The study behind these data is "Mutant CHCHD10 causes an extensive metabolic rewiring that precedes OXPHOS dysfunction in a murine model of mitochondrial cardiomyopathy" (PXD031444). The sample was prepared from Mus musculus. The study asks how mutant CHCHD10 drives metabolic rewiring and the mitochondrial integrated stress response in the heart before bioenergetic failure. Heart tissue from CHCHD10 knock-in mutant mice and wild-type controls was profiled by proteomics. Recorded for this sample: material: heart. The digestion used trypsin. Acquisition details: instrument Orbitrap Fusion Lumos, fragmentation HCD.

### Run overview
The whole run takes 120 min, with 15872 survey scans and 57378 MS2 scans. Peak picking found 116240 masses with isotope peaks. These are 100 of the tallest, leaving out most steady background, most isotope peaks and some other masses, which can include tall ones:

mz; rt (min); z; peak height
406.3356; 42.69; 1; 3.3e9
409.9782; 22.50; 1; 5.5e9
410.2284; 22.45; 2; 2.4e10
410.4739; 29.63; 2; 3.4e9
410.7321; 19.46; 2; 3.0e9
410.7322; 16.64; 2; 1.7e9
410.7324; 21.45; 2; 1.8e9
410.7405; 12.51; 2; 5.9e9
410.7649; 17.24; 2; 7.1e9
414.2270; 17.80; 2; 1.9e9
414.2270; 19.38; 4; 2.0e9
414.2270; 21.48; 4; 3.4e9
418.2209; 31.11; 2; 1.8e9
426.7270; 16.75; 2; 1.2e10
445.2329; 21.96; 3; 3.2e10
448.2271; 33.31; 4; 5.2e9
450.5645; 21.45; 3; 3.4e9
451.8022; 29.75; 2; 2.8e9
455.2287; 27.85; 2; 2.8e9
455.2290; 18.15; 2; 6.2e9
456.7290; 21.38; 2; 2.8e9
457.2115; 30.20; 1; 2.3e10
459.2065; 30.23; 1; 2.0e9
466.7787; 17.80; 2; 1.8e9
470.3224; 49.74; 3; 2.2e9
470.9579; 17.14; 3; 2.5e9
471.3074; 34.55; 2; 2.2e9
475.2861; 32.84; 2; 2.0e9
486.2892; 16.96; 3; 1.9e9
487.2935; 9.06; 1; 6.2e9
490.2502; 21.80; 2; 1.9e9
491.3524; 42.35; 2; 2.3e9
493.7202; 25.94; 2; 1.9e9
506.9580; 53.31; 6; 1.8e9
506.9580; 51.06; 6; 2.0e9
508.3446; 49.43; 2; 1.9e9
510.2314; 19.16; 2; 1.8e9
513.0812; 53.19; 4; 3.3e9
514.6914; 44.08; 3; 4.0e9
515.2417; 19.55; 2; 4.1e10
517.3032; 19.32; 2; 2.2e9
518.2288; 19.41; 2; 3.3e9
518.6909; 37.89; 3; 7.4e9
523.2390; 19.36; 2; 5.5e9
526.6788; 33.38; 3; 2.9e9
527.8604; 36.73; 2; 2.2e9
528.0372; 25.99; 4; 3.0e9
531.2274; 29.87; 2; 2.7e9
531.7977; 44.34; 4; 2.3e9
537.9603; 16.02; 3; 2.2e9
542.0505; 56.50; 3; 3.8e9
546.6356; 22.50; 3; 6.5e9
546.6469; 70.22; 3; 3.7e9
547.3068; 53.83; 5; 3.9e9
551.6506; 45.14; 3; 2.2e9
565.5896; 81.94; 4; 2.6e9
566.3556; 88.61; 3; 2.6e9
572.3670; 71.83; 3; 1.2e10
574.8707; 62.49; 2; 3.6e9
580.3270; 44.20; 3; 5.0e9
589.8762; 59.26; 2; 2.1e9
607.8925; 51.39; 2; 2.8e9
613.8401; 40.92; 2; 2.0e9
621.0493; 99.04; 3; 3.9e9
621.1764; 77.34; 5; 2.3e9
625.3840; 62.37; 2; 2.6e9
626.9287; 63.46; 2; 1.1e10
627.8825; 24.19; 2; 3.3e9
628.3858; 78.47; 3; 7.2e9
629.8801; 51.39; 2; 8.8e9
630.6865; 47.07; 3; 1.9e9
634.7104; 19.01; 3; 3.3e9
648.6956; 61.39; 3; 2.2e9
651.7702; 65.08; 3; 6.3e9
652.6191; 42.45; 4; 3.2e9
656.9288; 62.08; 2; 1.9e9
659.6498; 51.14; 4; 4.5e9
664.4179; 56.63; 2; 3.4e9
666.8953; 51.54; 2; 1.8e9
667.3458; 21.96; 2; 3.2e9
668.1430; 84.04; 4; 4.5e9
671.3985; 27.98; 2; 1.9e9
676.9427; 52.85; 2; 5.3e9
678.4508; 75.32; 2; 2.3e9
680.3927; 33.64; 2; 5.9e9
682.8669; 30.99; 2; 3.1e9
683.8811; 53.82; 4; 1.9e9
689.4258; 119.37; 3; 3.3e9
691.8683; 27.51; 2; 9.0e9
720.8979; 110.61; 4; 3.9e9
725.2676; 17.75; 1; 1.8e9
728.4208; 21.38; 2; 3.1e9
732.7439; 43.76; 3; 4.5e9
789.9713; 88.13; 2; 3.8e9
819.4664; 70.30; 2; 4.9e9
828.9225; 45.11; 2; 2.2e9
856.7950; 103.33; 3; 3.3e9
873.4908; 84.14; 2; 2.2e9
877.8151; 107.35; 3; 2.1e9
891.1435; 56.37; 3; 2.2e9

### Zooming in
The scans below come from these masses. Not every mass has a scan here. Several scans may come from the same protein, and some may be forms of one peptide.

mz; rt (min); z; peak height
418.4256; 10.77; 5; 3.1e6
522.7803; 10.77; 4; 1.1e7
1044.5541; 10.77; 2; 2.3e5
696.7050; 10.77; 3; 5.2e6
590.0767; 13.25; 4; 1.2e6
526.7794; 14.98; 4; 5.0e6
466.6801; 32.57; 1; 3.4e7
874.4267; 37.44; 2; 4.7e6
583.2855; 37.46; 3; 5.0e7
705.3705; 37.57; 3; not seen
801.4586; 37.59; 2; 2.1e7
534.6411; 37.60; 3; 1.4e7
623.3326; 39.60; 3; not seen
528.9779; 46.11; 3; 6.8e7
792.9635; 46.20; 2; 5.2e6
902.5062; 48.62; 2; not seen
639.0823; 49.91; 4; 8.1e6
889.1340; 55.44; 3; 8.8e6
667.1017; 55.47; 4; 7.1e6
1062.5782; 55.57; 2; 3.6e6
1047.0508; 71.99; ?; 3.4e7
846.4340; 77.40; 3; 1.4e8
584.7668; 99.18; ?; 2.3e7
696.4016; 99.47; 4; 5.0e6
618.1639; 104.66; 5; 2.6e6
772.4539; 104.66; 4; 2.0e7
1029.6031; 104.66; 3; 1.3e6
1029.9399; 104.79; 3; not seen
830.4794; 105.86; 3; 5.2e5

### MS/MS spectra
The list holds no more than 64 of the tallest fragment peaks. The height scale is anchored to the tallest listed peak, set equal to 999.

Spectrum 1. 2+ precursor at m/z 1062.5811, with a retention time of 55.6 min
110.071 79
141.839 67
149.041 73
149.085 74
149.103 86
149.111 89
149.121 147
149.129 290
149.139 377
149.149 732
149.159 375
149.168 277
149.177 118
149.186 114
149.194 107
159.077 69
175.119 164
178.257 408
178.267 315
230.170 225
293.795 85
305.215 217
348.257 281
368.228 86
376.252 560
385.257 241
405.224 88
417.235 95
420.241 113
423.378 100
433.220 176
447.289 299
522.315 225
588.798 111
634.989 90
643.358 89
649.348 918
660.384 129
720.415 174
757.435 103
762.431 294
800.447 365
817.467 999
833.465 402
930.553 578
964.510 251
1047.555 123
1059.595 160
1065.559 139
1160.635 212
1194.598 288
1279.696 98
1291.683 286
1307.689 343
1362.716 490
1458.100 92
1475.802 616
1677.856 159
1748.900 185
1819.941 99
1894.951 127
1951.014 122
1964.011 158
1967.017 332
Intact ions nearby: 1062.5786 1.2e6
Best candidate: [TMTpro]-AASDIAMTELPPTHPIR - secure
From: 14-3-3 protein epsilon (Ywhae, P62259)
Interpreted peaks: Imm-H 110.071 | int. AS 159.077 | y1 175.119 | tag ion 305.215 | a1 348.257 | y3-NH3 368.228 | b1 376.252 | y3 385.257 | int. PPTH 433.220 | b2 447.289 | y4 522.315 | int. PPTHPI 643.358 | b4 649.348 | y6 720.415 | b5 762.431 | y7-NH3 800.447 | y7 817.467 | b6 833.465 | y8 930.553 | b7 964.510 | b8-H2O 1047.555 | y9 1059.595 | b8 1065.559 | y10 1160.635 | b9 1194.598 | a10 1279.696 | y11 1291.683 | b10 1307.689 | y12 1362.716 | y13 1475.802 | y15 1677.856 | y16 1748.900

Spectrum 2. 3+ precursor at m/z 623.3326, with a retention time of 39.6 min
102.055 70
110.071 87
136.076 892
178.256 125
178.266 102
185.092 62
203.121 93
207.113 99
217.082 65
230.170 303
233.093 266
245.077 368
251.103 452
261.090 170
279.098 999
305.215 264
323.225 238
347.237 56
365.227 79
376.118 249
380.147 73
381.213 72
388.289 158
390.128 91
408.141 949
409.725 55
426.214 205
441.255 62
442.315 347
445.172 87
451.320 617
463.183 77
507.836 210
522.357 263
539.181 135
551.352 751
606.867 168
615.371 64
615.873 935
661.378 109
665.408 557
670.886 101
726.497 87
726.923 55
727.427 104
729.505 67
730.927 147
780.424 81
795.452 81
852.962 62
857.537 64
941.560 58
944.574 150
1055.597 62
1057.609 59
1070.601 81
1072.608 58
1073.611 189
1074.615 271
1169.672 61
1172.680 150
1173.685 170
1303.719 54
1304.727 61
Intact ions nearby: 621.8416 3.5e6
Best candidate: YDEMVESMK[TMTpro]K[TMTpro] - secure
From: 14-3-3 protein epsilon (Ywhae, P62259)
Interpreted peaks: Imm-E 102.055 | Imm-Y 136.076 | int. ES 217.082 | int. DE 245.077 | a2 251.103 | b2-H2O 261.090 | b2 279.098 | tag ion 305.215 | int. DEM 376.118 | a3 380.147 | b3-H2O 390.128 | b3 408.141 | y2²⁺ 442.315 | y1 451.320 | y3²⁺ 507.836 | b4 539.181 | y4²⁺ 551.352 | y5-H2O²⁺ 606.867 | y5²⁺ 615.873 | y6²⁺ 665.408 | y7²⁺ 730.927 | int. ESMK[TMTpro] 780.424 | y8²⁺ 795.452 | y9²⁺ 852.962

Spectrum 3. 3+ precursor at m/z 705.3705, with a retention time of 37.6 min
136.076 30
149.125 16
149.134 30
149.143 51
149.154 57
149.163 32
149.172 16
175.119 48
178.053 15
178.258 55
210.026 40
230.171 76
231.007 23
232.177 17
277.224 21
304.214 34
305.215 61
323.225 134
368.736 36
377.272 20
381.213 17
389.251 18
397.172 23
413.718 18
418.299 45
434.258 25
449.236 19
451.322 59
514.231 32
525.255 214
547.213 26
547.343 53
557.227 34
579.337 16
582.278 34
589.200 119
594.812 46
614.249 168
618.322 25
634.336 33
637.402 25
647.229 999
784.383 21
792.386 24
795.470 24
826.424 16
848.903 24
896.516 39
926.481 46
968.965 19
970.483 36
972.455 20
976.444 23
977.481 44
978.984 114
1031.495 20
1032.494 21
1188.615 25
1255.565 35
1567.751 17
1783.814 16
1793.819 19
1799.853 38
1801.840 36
Best candidate: [TMTpro]-LEYTDSSYDEK[TMTpro]R - favoured
From: Glutathione S-transferase Mu 1 (Gstm1, P10649), if the peptide is right
Interpreted peaks: Imm-Y 136.076 | y1 175.119 | y2²⁺ 304.214 | tag ion 305.215 | y3²⁺ 368.736 | b1 418.299 | b2 547.343 | y7²⁺ 594.812 | y10²⁺ 784.383 | y11²⁺ 848.903 | b5 926.481 | b11²⁺ 970.483 | y7 1188.615 | y10 1567.751

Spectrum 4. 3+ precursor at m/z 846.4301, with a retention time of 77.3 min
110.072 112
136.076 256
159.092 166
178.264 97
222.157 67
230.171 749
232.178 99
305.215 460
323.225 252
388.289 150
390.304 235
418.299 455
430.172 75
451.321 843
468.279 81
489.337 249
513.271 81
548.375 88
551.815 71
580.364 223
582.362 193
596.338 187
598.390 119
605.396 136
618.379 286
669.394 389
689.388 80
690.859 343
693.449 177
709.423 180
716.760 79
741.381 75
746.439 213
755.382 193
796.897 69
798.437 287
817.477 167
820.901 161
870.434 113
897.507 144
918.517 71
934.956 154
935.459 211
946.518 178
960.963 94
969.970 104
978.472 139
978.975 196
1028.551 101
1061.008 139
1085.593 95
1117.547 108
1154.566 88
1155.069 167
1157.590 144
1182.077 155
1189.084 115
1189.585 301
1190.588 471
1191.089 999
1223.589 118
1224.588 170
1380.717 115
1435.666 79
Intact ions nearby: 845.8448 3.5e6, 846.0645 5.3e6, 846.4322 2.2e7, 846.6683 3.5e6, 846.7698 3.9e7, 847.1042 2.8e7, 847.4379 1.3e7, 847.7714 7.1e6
Best candidate: [TMTpro]-LAEQAERYDEMVESMK[TMTpro] - probable
From: 14-3-3 protein epsilon (Ywhae, P62259)
Interpreted peaks: Imm-Y 136.076 | tag ion 305.215 | a1 390.304 | b1 418.299 | y1 451.321 | b2 489.337 | b7²⁺ 551.815 | y2 582.362 | b3 618.379 | y3 669.394 | b9²⁺ 690.859 | b4 746.439 | b10²⁺ 755.382 | y4 798.437 | b5 817.477 | b11²⁺ 820.901 | b12²⁺ 870.434 | y5 897.507 | b13²⁺ 934.956 | b13²⁺ 13C 935.459 | b6 946.518 | b14²⁺ 978.472 | b14²⁺ 13C 978.975 | y6 1028.551 | b7-NH3 1085.593 | y7 1157.590 | b9 1380.717

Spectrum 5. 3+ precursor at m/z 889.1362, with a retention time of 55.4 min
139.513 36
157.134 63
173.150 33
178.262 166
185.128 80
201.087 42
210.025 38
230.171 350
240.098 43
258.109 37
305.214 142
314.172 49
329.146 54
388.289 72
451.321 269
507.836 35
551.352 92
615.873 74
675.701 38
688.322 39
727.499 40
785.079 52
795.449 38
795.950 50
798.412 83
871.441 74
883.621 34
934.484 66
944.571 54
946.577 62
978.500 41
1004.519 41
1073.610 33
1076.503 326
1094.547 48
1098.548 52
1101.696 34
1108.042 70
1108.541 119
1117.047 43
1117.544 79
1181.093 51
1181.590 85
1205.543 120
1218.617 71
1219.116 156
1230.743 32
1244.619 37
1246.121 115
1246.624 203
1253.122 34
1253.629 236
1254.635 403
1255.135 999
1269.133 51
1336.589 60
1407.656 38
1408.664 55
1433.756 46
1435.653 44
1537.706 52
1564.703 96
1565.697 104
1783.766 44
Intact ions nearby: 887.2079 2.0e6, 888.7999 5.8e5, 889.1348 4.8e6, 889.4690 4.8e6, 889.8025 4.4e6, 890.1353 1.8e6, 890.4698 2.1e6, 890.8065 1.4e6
Compared with scan 2, this peptide measures about 797.41 Da heavier. Shared peaks include scan 2's y1, y3²⁺, y4²⁺, y5²⁺ and y8²⁺. Shifted by that mass: scan 2's b2 to 1076.503 (b9 here), b3 to 1205.543 (b10 here), b4 to 1336.589 (b11 here).
Best candidate: LAEQAERYDEMVESMK[TMTpro]K[TMTpro] - secure
From: 14-3-3 protein epsilon (Ywhae, P62259)
Interpreted peaks: a2 157.134 | b2 185.128 | tag ion 305.214 | b3 314.172 | int. AEQ 329.146 | y1 451.321 | y3²⁺ 507.836 | y4²⁺ 551.352 | y5²⁺ 615.873 | y8²⁺ 795.449 | y8²⁺ 13C 795.950 | b7 798.412 | y2 883.621 | b9 1076.503 | y4 1101.696 | b16²⁺ 1108.042 | b16²⁺ 13C 1108.541 | b10 1205.543 | y5 1230.743 | b11 1336.589 | a12 1407.656 | a12 13C 1408.664 | b12 1435.653 | b13 1564.703 | b13 13C 1565.697

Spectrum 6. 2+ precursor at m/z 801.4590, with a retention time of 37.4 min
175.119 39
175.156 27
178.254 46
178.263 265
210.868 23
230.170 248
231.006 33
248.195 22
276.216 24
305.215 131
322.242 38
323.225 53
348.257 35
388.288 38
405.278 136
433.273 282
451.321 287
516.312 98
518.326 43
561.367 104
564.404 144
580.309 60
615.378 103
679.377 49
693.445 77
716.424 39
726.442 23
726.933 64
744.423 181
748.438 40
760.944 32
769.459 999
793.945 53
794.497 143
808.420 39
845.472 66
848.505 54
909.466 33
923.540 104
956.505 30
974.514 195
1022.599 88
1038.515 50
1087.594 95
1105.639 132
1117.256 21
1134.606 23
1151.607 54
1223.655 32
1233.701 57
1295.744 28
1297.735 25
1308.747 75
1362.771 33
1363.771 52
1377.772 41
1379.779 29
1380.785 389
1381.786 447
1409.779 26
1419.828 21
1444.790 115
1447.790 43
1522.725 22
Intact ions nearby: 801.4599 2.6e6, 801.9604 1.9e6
Best candidate: [TMTpro]-QM[Oxidation]VETELK[TMTpro] - secure
From: 14-3-3 protein epsilon (Ywhae, P62259)
Interpreted peaks: tag ion 305.215 | a1 405.278 | b1 433.273 | y1 451.321 | b2-CH4SO 516.312 | y2 564.404 | b2 580.309 | b3-CH4SO 615.378 | b3 679.377 | y3 693.445 | b4-CH4SO 744.423 | parent-CH4SO²⁺ 769.459 | y4 794.497 | b4 808.420 | b5-CH4SO 845.472 | b5 909.466 | y5 923.540 | b6-CH4SO 974.514 | y6 1022.599 | b6 1038.515 | b7-CH4SO 1087.594 | y7-CH4SO 1105.639 | b7 1151.607

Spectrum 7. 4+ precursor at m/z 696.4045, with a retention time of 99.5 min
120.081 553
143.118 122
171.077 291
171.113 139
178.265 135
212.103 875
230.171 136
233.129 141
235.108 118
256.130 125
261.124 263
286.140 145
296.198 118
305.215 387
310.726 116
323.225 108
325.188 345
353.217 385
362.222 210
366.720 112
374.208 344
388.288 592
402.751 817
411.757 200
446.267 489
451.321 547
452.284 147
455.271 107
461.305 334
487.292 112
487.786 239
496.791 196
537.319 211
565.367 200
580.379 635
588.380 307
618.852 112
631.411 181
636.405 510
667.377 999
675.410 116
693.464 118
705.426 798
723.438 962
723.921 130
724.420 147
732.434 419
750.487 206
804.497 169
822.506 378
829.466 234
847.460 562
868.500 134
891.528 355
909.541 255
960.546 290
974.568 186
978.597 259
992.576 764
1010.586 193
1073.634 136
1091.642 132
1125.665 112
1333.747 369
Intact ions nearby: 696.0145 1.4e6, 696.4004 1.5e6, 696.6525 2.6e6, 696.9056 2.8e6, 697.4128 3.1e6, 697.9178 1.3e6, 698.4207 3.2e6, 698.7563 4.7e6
Best candidate: FK[TMTpro]LGLDFPNLPYLIDGSHK[TMTpro] - secure
From: Glutathione S-transferase Mu 1 (Gstm1, P10649) (or a close relative)
Interpreted peaks: Imm-F 120.081 | int. GLD 286.140 | tag ion 305.215 | int. PNL 325.188 | y4²⁺ 366.720 | int. LPY 374.208 | y1 451.321 | int. LPYL 487.292 | y7²⁺ 537.319 | b2 580.379 | y2 588.380 | y8²⁺ 618.852 | y9²⁺ 667.377 | y3 675.410 | b3 693.464 | y10²⁺ 723.921 | y10²⁺ 13C 724.420 | y4 732.434 | b4 750.487 | y12²⁺ 829.466 | y5 847.460 | y6 960.546 | b6 978.597 | y7 1073.634 | b7 1125.665 | y9 1333.747

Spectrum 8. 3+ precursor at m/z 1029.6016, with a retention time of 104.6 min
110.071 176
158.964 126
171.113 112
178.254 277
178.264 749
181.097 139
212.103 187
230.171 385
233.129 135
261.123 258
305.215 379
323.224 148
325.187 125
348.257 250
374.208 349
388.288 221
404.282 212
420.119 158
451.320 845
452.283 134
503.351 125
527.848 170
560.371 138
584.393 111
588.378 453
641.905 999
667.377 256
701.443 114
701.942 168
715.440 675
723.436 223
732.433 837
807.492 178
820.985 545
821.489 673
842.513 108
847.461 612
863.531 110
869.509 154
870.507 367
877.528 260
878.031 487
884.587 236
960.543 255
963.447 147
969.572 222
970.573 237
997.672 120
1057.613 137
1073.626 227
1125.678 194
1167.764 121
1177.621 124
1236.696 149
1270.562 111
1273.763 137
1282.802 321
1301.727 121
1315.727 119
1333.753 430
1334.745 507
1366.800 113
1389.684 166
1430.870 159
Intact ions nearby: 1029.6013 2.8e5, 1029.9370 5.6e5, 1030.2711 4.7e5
Against scan 7, the neutral mass is about 304.19 Da heavier. The peaks in common include that scan's y1, y2, y4, y5, y6, y7, y9 and y9²⁺. Shifted by that mass: that scan's b2 to 884.587, b3 to 997.672, b6 to 1282.802.
Best candidate: [TMTpro]-FK[TMTpro]LGLDFPNLPYLIDGSHK[TMTpro] - secure
From: Glutathione S-transferase Mu 1 (Gstm1, P10649) (or a close relative)
Interpreted peaks: Imm-H 110.071 | int. LG 171.113 | int. PN 212.103 | int. PY-CO 233.129 | int. PY 261.123 | tag ion 305.215 | int. PNL 325.187 | int. LPY 374.208 | y1 451.320 | b1 452.283 | b4²⁺ 527.848 | b5²⁺ 584.393 | y2 588.378 | b6²⁺ 641.905 | y9²⁺ 667.377 | b7²⁺ 715.440 | y4 732.433 | b9²⁺ 820.985 | b9²⁺ 13C 821.489 | y5 847.461 | b10²⁺ 877.528 | b10²⁺ 13C 878.031 | b2 884.587 | y6 960.543 | b3 997.672 | y7 1073.626 | b5 1167.764 | y8 1236.696 | b6 1282.802 | y9-H2O 1315.727 | y9 1333.753

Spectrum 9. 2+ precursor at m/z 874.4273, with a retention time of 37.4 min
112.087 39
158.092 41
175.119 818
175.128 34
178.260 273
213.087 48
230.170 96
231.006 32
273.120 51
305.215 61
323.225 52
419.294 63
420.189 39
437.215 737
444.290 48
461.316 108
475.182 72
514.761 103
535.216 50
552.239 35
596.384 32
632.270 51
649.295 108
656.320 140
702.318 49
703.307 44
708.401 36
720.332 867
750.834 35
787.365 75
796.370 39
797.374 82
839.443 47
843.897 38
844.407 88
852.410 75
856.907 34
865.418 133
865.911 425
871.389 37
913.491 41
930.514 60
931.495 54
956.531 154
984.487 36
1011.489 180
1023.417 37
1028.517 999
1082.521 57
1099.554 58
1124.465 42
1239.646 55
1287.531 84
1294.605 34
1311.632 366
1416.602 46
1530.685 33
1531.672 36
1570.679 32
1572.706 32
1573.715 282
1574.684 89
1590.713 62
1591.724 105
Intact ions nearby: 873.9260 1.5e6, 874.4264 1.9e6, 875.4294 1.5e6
Best candidate: [TMTpro]-RYTMGDAPDFDR - secure
From: Glutathione S-transferase Mu 1 (Gstm1, P10649)
Interpreted peaks: Imm-R-NH3 112.087 | y1-NH3 158.092 | y1 175.119 | int. PD 213.087 | y2-NH3 273.120 | tag ion 305.215 | y3-NH3 420.189 | y3 437.215 | b1 461.316 | int. PDFD 475.182 | b6²⁺ 514.761 | y4-NH3 535.216 | y4 552.239 | a2 596.384 | y5-NH3 632.270 | y5 649.295 | b9²⁺ 656.320 | y6-H2O 702.318 | y6-NH3 703.307 | b3-NH3 708.401 | y6 720.332 | b11²⁺ 787.365 | b4-NH3 839.443 | parent-H2O²⁺ 865.418 | parent-NH3²⁺ 865.911 | b5 913.491 | b6-NH3 1011.489 | y9 1023.417 | b6 1028.517 | b7-NH3 1082.521 | b7 1099.554 | y10 1124.465 | y11 1287.531 | b9-NH3 1294.605 | b9 1311.632 | b11 1573.715

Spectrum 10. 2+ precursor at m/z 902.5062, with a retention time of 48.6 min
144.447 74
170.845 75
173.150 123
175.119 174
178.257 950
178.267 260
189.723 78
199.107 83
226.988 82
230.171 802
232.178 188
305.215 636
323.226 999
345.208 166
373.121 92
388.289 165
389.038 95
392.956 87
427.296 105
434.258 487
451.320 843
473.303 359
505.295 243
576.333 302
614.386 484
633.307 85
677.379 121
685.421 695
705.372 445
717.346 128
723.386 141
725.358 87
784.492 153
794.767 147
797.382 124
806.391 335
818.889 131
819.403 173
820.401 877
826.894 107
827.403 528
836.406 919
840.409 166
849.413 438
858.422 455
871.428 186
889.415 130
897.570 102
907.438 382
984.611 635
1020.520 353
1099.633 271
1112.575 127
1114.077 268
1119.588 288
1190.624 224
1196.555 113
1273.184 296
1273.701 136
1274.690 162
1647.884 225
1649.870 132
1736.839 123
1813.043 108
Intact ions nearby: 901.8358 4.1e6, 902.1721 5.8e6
Best candidate: [TMTpro]-EAAEN[Deamidated]SLVAYK[TMTpro] - secure
From: 14-3-3 protein epsilon (Ywhae, P62259)
Interpreted peaks: tag ion 305.215 | b1 434.258 | y1 451.320 | b2 505.295 | b3 576.333 | y2 614.386 | a4 677.379 | y3 685.421 | b4 705.372 | y4 784.492 | b5 820.401 | b6-H2O 889.415 | y5 897.570 | b6 907.438 | y6 984.611 | b7 1020.520 | y7 1099.633 | b8 1119.588 | b9 1190.624

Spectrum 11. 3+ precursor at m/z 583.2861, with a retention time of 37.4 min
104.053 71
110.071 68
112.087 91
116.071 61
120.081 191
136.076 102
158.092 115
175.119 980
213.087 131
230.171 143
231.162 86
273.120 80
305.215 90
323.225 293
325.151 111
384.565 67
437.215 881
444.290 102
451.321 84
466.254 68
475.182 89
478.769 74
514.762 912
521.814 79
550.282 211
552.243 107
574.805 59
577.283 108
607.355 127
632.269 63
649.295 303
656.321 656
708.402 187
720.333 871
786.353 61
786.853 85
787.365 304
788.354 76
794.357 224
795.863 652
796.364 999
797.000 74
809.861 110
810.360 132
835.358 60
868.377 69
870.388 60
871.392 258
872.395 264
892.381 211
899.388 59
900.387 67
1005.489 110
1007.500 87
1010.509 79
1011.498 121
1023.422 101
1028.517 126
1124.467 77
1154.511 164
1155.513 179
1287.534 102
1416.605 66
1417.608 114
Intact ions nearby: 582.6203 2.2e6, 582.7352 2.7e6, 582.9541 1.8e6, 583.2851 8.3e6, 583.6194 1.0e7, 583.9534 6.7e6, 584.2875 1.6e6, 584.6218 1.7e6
The same neutral mass as scan 9, at another charge and at about the same time. Recurring here: scan 9's y1, y3, y4, y5, y6, y9, y10 and y11.
Best candidate: [TMTpro]-RYTMGDAPDFDR - secure
From: Glutathione S-transferase Mu 1 (Gstm1, P10649)
Interpreted peaks: Imm-M 104.053 | Imm-R-NH3 112.087 | Imm-F 120.081 | Imm-Y 136.076 | y1-NH3 158.092 | y1 175.119 | int. PD 213.087 | b1²⁺ 231.162 | y2-NH3 273.120 | tag ion 305.215 | y5²⁺ 325.151 | y3 437.215 | int. PDFD 475.182 | b6²⁺ 514.762 | b7²⁺ 550.282 | y4 552.243 | parent-H2O³⁺ 577.283 | b2-NH3 607.355 | y5-NH3 632.269 | y5 649.295 | b9²⁺ 656.321 | b3-NH3 708.402 | y6 720.333 | b11²⁺ 787.365 | y7 835.358 | y8 892.381 | b6-H2O 1010.509 | b6-NH3 1011.498 | y9 1023.422 | b6 1028.517 | y10 1124.467 | y11 1287.534

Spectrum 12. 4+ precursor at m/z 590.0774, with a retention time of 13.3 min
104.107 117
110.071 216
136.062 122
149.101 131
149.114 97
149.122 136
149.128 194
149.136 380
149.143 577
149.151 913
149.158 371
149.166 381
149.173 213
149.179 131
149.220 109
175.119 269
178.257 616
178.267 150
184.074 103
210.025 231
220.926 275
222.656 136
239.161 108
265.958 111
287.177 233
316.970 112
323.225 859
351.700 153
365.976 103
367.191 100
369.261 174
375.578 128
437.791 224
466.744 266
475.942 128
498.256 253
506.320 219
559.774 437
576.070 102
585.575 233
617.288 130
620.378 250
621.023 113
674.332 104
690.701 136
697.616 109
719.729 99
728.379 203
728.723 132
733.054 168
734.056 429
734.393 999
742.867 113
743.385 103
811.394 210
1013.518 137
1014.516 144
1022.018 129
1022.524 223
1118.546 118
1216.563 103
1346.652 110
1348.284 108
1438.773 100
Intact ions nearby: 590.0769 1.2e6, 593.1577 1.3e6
Best candidate: [TMTpro]-K[TMTpro]HHLDGETEEERIR - secure
From: Glutathione S-transferase Mu 1 (Gstm1, P10649)
Interpreted peaks: Imm-H 110.071 | y1 175.119 | y3²⁺ 222.656 | y4²⁺ 287.177 | y5²⁺ 351.700 | b1²⁺ 369.261 | b4³⁺ 375.578 | b2²⁺ 437.791 | y7²⁺ 466.744 | b7³⁺ 475.942 | b3²⁺ 506.320 | y9²⁺ 559.774 | parent-H2O⁴⁺ 585.575 | y10²⁺ 617.288 | b5²⁺ 620.378 | b12³⁺ 690.701 | y9 1118.546 | y11 1346.652

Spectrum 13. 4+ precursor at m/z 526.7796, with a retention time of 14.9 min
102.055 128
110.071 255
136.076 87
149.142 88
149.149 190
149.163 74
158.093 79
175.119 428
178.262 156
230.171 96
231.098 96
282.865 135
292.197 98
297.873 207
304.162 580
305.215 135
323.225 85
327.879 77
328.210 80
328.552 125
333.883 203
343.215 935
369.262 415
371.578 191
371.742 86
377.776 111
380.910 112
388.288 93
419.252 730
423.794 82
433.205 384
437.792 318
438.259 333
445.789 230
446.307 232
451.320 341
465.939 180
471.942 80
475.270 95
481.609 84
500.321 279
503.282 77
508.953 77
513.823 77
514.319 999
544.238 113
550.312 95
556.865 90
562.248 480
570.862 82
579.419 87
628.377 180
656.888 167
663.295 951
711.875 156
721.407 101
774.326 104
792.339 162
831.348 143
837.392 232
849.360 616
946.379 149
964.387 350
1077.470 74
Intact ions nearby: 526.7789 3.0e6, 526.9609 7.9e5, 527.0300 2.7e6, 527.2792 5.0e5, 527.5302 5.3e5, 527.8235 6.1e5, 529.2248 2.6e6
Best candidate: [TMTpro]-K[TMTpro]H[Oxidation]HLDGETEEER - outside chance or [TMTpro]-K[TMTpro]HH[Oxidation]LDGETEEER - outside chance
The peaks do not settle the modification site.
From: Glutathione S-transferase Mu 1 (Gstm1, P10649), if the peptide is right
Interpreted peaks under the best match: Imm-E 102.055 | Imm-H 110.071 | y1-NH3 158.093 | y1 175.119 | int. ET 231.098 | y2 304.162 | tag ion 305.215 | b3³⁺ 343.215 | b1²⁺ 369.262 | b4³⁺ 380.910 | b5³⁺ 419.252 | y3 433.205 | b6³⁺ 438.259 | b2²⁺ 445.789 | b3²⁺ 514.319 | y4-H2O 544.238 | y4 562.248 | b4²⁺ 570.862 | b5²⁺ 628.377 | b6²⁺ 656.888 | y5 663.295 | b7²⁺ 721.407 | y6-H2O 774.326 | y6 792.339 | y7-H2O 831.348 | y7 849.360 | y8-H2O 946.379 | y8 964.387 | y9 1077.470

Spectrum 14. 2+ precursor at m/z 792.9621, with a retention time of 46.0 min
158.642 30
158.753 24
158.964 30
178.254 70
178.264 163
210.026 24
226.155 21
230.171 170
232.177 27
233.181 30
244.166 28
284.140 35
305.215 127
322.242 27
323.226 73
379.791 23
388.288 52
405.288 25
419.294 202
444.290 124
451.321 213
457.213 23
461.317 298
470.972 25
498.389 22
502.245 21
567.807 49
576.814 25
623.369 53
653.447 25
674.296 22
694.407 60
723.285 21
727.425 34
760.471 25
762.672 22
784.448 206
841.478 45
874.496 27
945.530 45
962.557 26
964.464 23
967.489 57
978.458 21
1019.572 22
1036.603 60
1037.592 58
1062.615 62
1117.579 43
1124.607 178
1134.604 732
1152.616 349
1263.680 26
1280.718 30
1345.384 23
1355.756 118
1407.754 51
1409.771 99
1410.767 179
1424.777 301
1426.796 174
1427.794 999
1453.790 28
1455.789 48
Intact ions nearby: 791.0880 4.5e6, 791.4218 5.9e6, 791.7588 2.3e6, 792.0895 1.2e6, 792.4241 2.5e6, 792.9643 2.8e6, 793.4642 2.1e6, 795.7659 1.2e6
Best candidate: [TMTpro]-RPWFAGDK[TMTpro] - secure
From: Glutathione S-transferase Mu 1 (Gstm1, P10649) (or a close relative)
Interpreted peaks: tag ion 305.215 | y1 451.321 | b1 461.317 | int. PWFA 502.245 | b7²⁺ 567.807 | y3 623.369 | int. PWFAGD 674.296 | y4 694.407 | b3-NH3 727.425 | parent-NH3²⁺ 784.448 | y5 841.478 | b4-NH3 874.496 | b5-NH3 945.530 | b5 962.557 | b6 1019.572 | b7-NH3 1117.579 | y7 1124.607 | b7 1134.604

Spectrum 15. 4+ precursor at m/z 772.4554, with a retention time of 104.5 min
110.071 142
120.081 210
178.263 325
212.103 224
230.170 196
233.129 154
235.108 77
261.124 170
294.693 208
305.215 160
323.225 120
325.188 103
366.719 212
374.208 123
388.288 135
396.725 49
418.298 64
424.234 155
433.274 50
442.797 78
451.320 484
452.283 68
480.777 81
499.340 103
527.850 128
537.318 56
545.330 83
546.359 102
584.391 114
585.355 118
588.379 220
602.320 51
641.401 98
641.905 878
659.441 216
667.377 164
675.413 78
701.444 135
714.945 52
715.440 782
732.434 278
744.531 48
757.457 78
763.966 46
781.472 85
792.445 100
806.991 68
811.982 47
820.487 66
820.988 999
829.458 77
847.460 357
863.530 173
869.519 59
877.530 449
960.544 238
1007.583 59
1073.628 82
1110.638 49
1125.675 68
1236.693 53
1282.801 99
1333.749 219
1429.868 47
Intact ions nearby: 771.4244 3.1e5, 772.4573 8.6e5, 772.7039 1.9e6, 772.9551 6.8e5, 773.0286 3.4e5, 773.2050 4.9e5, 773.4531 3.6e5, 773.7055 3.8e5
The same neutral mass as scan 8, at another charge and at about the same time. The peaks in common include scan 8's y2, y4, y5, y6, y7, y8, y9 and y9²⁺.
Best candidate: [TMTpro]-FK[TMTpro]LGLDFPNLPYLIDGSHK[TMTpro] - secure
From: Glutathione S-transferase Mu 1 (Gstm1, P10649) (or a close relative)
Interpreted peaks: Imm-H 110.071 | Imm-F 120.081 | int. PN 212.103 | int. PY-CO 233.129 | int. PY 261.124 | y2²⁺ 294.693 | tag ion 305.215 | int. PNL 325.188 | y4²⁺ 366.719 | int. LPY 374.208 | y5²⁺ 424.234 | b2²⁺ 442.797 | y1 451.320 | b1 452.283 | y6²⁺ 480.777 | b3²⁺ 499.340 | b4²⁺ 527.850 | y7²⁺ 537.318 | b5²⁺ 584.391 | y2 588.379 | int. PYLID 602.320 | b6²⁺ 641.905 | y9²⁺ 667.377 | y3 675.413 | b7²⁺ 715.440 | y4 732.434 | b8²⁺ 763.966 | b9-H2O²⁺ 811.982 | b9²⁺ 820.988 | y12²⁺ 829.458 | y5 847.460 | b10²⁺ 877.530 | y6 960.544 | b12²⁺ 1007.583 | y7 1073.628 | y8 1236.693 | b6 1282.801 | y9 1333.749 | b7 1429.868

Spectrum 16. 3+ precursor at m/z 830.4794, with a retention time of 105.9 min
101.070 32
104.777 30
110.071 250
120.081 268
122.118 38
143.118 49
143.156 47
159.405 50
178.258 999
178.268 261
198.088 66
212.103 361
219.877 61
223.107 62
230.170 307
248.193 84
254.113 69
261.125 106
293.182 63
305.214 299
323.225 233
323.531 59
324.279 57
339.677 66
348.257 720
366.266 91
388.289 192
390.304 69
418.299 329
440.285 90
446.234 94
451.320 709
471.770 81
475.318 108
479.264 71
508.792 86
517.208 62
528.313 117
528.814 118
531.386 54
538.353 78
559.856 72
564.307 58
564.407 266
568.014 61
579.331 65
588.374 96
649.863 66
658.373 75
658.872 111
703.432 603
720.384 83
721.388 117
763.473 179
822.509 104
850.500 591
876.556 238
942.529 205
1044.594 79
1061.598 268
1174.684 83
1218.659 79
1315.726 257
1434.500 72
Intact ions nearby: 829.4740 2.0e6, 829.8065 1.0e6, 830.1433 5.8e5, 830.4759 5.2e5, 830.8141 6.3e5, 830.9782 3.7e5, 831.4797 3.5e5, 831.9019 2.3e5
Best candidate: [TMTpro]-LGLDFPNLPYLID[Dehydrated]GSHK[TMTpro] - uncertain or [TMTpro]-LGLDFPNLPYLIDGS[Dehydrated]HK[TMTpro] - outside chance
The peaks do not settle the modification site.
From: Glutathione S-transferase Mu 1 (Gstm1, P10649) (or a close relative)
Interpreted peaks under the best match: Imm-H 110.071 | Imm-F 120.081 | tag ion 305.214 | a1 390.304 | b1 418.299 | y1 451.320 | y6²⁺ 471.770 | b2 475.318 | y7²⁺ 528.313 | y7²⁺ 13C 528.814 | y2 588.374 | y9-NH3²⁺ 649.863 | y9²⁺ 658.373 | y9²⁺ 13C 658.872 | b4 703.432 | a5 822.509 | b5 850.500 | y6 942.529 | b7 1061.598 | b8 1174.684 | y9 1315.726

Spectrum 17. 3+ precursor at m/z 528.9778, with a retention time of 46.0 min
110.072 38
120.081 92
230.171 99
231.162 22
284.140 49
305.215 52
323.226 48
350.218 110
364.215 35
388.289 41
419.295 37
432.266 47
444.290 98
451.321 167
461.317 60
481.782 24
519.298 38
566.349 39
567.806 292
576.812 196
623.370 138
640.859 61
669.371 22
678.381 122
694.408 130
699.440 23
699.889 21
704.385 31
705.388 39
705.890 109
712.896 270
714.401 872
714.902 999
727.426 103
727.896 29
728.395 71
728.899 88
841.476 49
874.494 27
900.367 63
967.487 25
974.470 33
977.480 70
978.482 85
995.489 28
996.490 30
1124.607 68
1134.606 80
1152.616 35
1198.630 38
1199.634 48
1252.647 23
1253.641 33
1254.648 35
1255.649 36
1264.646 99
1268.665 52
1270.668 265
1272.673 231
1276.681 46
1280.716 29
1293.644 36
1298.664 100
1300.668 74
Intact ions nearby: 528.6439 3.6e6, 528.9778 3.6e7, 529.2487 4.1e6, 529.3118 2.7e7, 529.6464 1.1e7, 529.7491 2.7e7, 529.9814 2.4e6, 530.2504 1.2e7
Same neutral mass as scan 14, at another charge and at about the same time. The peaks in common include that scan's b1, b7, b7²⁺, y1, y3, y4, y5 and y7.
Best candidate: [TMTpro]-RPWFAGDK[TMTpro] - secure
From: Glutathione S-transferase Mu 1 (Gstm1, P10649) (or a close relative)
Interpreted peaks: Imm-F 120.081 | b1²⁺ 231.162 | tag ion 305.215 | b3-NH3²⁺ 364.215 | y1 451.321 | b1 461.317 | b5²⁺ 481.782 | y2 566.349 | b7²⁺ 567.806 | y3 623.370 | y4 694.408 | b3-NH3 727.426 | y5 841.476 | b4-NH3 874.494 | y7 1124.607 | b7 1134.606

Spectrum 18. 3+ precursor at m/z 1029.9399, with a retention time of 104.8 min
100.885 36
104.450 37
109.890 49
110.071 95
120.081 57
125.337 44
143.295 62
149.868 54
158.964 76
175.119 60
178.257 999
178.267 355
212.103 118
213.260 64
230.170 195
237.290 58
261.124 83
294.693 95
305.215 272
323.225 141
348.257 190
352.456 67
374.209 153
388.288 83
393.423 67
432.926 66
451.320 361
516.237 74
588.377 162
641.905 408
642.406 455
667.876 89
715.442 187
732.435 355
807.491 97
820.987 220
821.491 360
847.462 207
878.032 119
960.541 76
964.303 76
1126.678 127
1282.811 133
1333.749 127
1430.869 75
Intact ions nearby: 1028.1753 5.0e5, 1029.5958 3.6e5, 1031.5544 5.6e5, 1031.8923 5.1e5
Best candidate: [TMTpro]-FK[TMTpro]LGLDFPNLPYLIDGSHK[TMTpro] at M+1 - secure
From: Glutathione S-transferase Mu 1 (Gstm1, P10649) (or a close relative)
Interpreted peaks: Imm-H 110.071 | Imm-F 120.081 | y2²⁺ 294.693 | tag ion 305.215 | int. LPY 374.209 | y1 451.320 | y2 588.377 | b6²⁺ 641.905 | b6²⁺ 13C 642.406 | b7²⁺ 715.442 | y4 732.435 | b9²⁺ 820.987 | b9²⁺ 13C 821.491 | y5 847.462 | y6 960.541 | b6 1282.811 | y9 1333.749

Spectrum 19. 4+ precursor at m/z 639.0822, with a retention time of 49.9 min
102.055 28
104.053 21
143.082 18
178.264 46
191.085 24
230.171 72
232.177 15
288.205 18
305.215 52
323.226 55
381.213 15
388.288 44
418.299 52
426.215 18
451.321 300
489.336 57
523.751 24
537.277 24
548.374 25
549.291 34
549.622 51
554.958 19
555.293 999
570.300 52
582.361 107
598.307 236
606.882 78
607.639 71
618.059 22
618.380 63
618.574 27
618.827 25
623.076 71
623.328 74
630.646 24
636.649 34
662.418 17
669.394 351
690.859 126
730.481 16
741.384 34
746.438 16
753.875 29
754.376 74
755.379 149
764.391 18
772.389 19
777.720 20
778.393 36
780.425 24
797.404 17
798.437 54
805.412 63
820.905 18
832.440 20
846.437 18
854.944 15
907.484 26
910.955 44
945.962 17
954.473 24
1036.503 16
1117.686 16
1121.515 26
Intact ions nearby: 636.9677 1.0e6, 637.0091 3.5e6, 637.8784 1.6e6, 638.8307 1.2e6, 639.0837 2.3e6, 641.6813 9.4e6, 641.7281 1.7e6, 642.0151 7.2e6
Compared with scan 4, the neutral mass is about 16.03 Da heavier. The peaks in common include that scan's b3, b4, b9²⁺, b10²⁺, y1, y2, y3 and y4.
Best candidate: [TMTpro]-LAEQAERYDEM[Oxidation]VESMK[TMTpro] - probable
From: 14-3-3 protein epsilon (Ywhae, P62259)
Interpreted peaks: Imm-E 102.055 | Imm-M 104.053 | tag ion 305.215 | b1 418.299 | y1 451.321 | b2 489.336 | y2 582.361 | b3 618.380 | parent-CH4SO⁴⁺ 623.076 | parent-CH4SO⁴⁺ 13C 623.328 | y3 669.394 | b9²⁺ 690.859 | b4 746.438 | b10²⁺ 755.379 | y4-H2O 780.425 | y4 798.437

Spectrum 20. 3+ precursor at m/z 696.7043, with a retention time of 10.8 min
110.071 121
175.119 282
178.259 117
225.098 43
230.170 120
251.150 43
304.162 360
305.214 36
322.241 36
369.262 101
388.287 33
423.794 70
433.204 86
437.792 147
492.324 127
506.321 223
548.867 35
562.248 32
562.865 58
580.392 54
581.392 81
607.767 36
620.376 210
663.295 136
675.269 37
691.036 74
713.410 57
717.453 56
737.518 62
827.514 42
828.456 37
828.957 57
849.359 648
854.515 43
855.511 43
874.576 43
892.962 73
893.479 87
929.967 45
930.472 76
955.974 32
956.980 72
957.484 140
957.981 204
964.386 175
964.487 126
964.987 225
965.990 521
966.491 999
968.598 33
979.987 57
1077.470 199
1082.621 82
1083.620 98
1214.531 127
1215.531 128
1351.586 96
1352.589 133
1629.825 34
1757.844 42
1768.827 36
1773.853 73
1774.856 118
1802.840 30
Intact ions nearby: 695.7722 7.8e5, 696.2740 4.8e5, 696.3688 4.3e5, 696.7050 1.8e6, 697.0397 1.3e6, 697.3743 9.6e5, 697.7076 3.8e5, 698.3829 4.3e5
Relative to scan 12, the neutral mass is about 269.19 Da lighter. Recurring here: scan 12's b1²⁺, b2²⁺, b3²⁺, b5²⁺ and y1. Moved by the same mass: scan 12's y9 to 849.359 (y7 here), y11 to 1077.470 (y9 here).
Best candidate: [TMTpro]-K[TMTpro]HHLDGETEEER - secure
From: Glutathione S-transferase Mu 1 (Gstm1, P10649)
Interpreted peaks: Imm-H 110.071 | y1 175.119 | int. HL 251.150 | y2 304.162 | tag ion 305.214 | b1²⁺ 369.262 | y3 433.204 | b2²⁺ 437.792 | b3²⁺ 506.321 | y4 562.248 | b4²⁺ 562.865 | y10²⁺ 607.767 | b5²⁺ 620.376 | y5 663.295 | parent-NH3³⁺ 691.036 | b7²⁺ 713.410 | b1 737.518 | b9²⁺ 828.456 | b9²⁺ 13C 828.957 | y7 849.359 | b2 874.576 | y8 964.386 | y9 1077.470 | y10 1214.531 | y10 13C 1215.531 | y11 1351.586 | y11 13C 1352.589

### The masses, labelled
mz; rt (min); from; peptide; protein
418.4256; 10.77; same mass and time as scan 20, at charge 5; [TMTpro]-K[TMTpro]HHLDGETEEER; Gstm1
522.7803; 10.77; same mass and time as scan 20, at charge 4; [TMTpro]-K[TMTpro]HHLDGETEEER; Gstm1
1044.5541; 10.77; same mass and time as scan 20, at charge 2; [TMTpro]-K[TMTpro]HHLDGETEEER; Gstm1
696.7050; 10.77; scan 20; [TMTpro]-K[TMTpro]HHLDGETEEER; Gstm1
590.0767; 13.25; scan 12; [TMTpro]-K[TMTpro]HHLDGETEEERIR; Gstm1
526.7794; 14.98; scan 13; [TMTpro]-K[TMTpro]H[Oxidation]HLDGETEEER (only a guess); Gstm1, if the peptide is right
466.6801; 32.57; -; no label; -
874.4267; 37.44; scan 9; [TMTpro]-RYTMGDAPDFDR; Gstm1
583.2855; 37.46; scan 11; [TMTpro]-RYTMGDAPDFDR; Gstm1
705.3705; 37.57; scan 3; [TMTpro]-LEYTDSSYDEK[TMTpro]R (uncertain); Gstm1, if the peptide is right
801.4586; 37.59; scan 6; [TMTpro]-QM[Oxidation]VETELK[TMTpro]; Ywhae
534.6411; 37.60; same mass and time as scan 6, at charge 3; [TMTpro]-QM[Oxidation]VETELK[TMTpro]; Ywhae
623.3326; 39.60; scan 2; YDEMVESMK[TMTpro]K[TMTpro]; Ywhae
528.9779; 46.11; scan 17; [TMTpro]-RPWFAGDK[TMTpro]; Gstm1 (or a close relative)
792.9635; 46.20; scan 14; [TMTpro]-RPWFAGDK[TMTpro]; Gstm1 (or a close relative)
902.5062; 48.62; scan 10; [TMTpro]-EAAEN[Deamidated]SLVAYK[TMTpro]; Ywhae
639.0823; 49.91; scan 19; [TMTpro]-LAEQAERYDEM[Oxidation]VESMK[TMTpro]; Ywhae
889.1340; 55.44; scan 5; LAEQAERYDEMVESMK[TMTpro]K[TMTpro]; Ywhae
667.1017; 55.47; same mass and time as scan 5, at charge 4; LAEQAERYDEMVESMK[TMTpro]K[TMTpro]; Ywhae
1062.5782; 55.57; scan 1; [TMTpro]-AASDIAMTELPPTHPIR; Ywhae
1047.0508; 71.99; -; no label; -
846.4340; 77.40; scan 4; [TMTpro]-LAEQAERYDEMVESMK[TMTpro]; Ywhae
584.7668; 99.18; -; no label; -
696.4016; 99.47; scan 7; FK[TMTpro]LGLDFPNLPYLIDGSHK[TMTpro]; Gstm1 (or a close relative)
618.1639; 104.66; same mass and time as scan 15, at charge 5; [TMTpro]-FK[TMTpro]LGLDFPNLPYLIDGSHK[TMTpro]; Gstm1 (or a close relative)
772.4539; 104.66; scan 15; [TMTpro]-FK[TMTpro]LGLDFPNLPYLIDGSHK[TMTpro]; Gstm1 (or a close relative)
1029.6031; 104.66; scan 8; [TMTpro]-FK[TMTpro]LGLDFPNLPYLIDGSHK[TMTpro]; Gstm1 (or a close relative)
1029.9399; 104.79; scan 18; [TMTpro]-FK[TMTpro]LGLDFPNLPYLIDGSHK[TMTpro] at M+1; Gstm1 (or a close relative)
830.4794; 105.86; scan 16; [TMTpro]-LGLDFPNLPYLID[Dehydrated]GSHK[TMTpro] (site uncertain); Gstm1 (or a close relative)

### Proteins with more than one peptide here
- Scans 1, 2, 4, 5, 6, 10 and 19: 6 peptides of 14-3-3 protein epsilon (Ywhae, P62259). These scans cover residues 13-29, 87-94 and 143-170 of its 255 residues.
- Scans 7, 8, 9, 11, 12, 14, 15, 16, 17, 18 and 20: 6 peptides of Glutathione S-transferase Mu 1 (Gstm1, P10649). These scans cover residues 32-43, 51-69, 83-96 and 145-152 of its 218 residues. 3 of the peptides could also come from a close relative. Scans 3 and 13 may belong here too.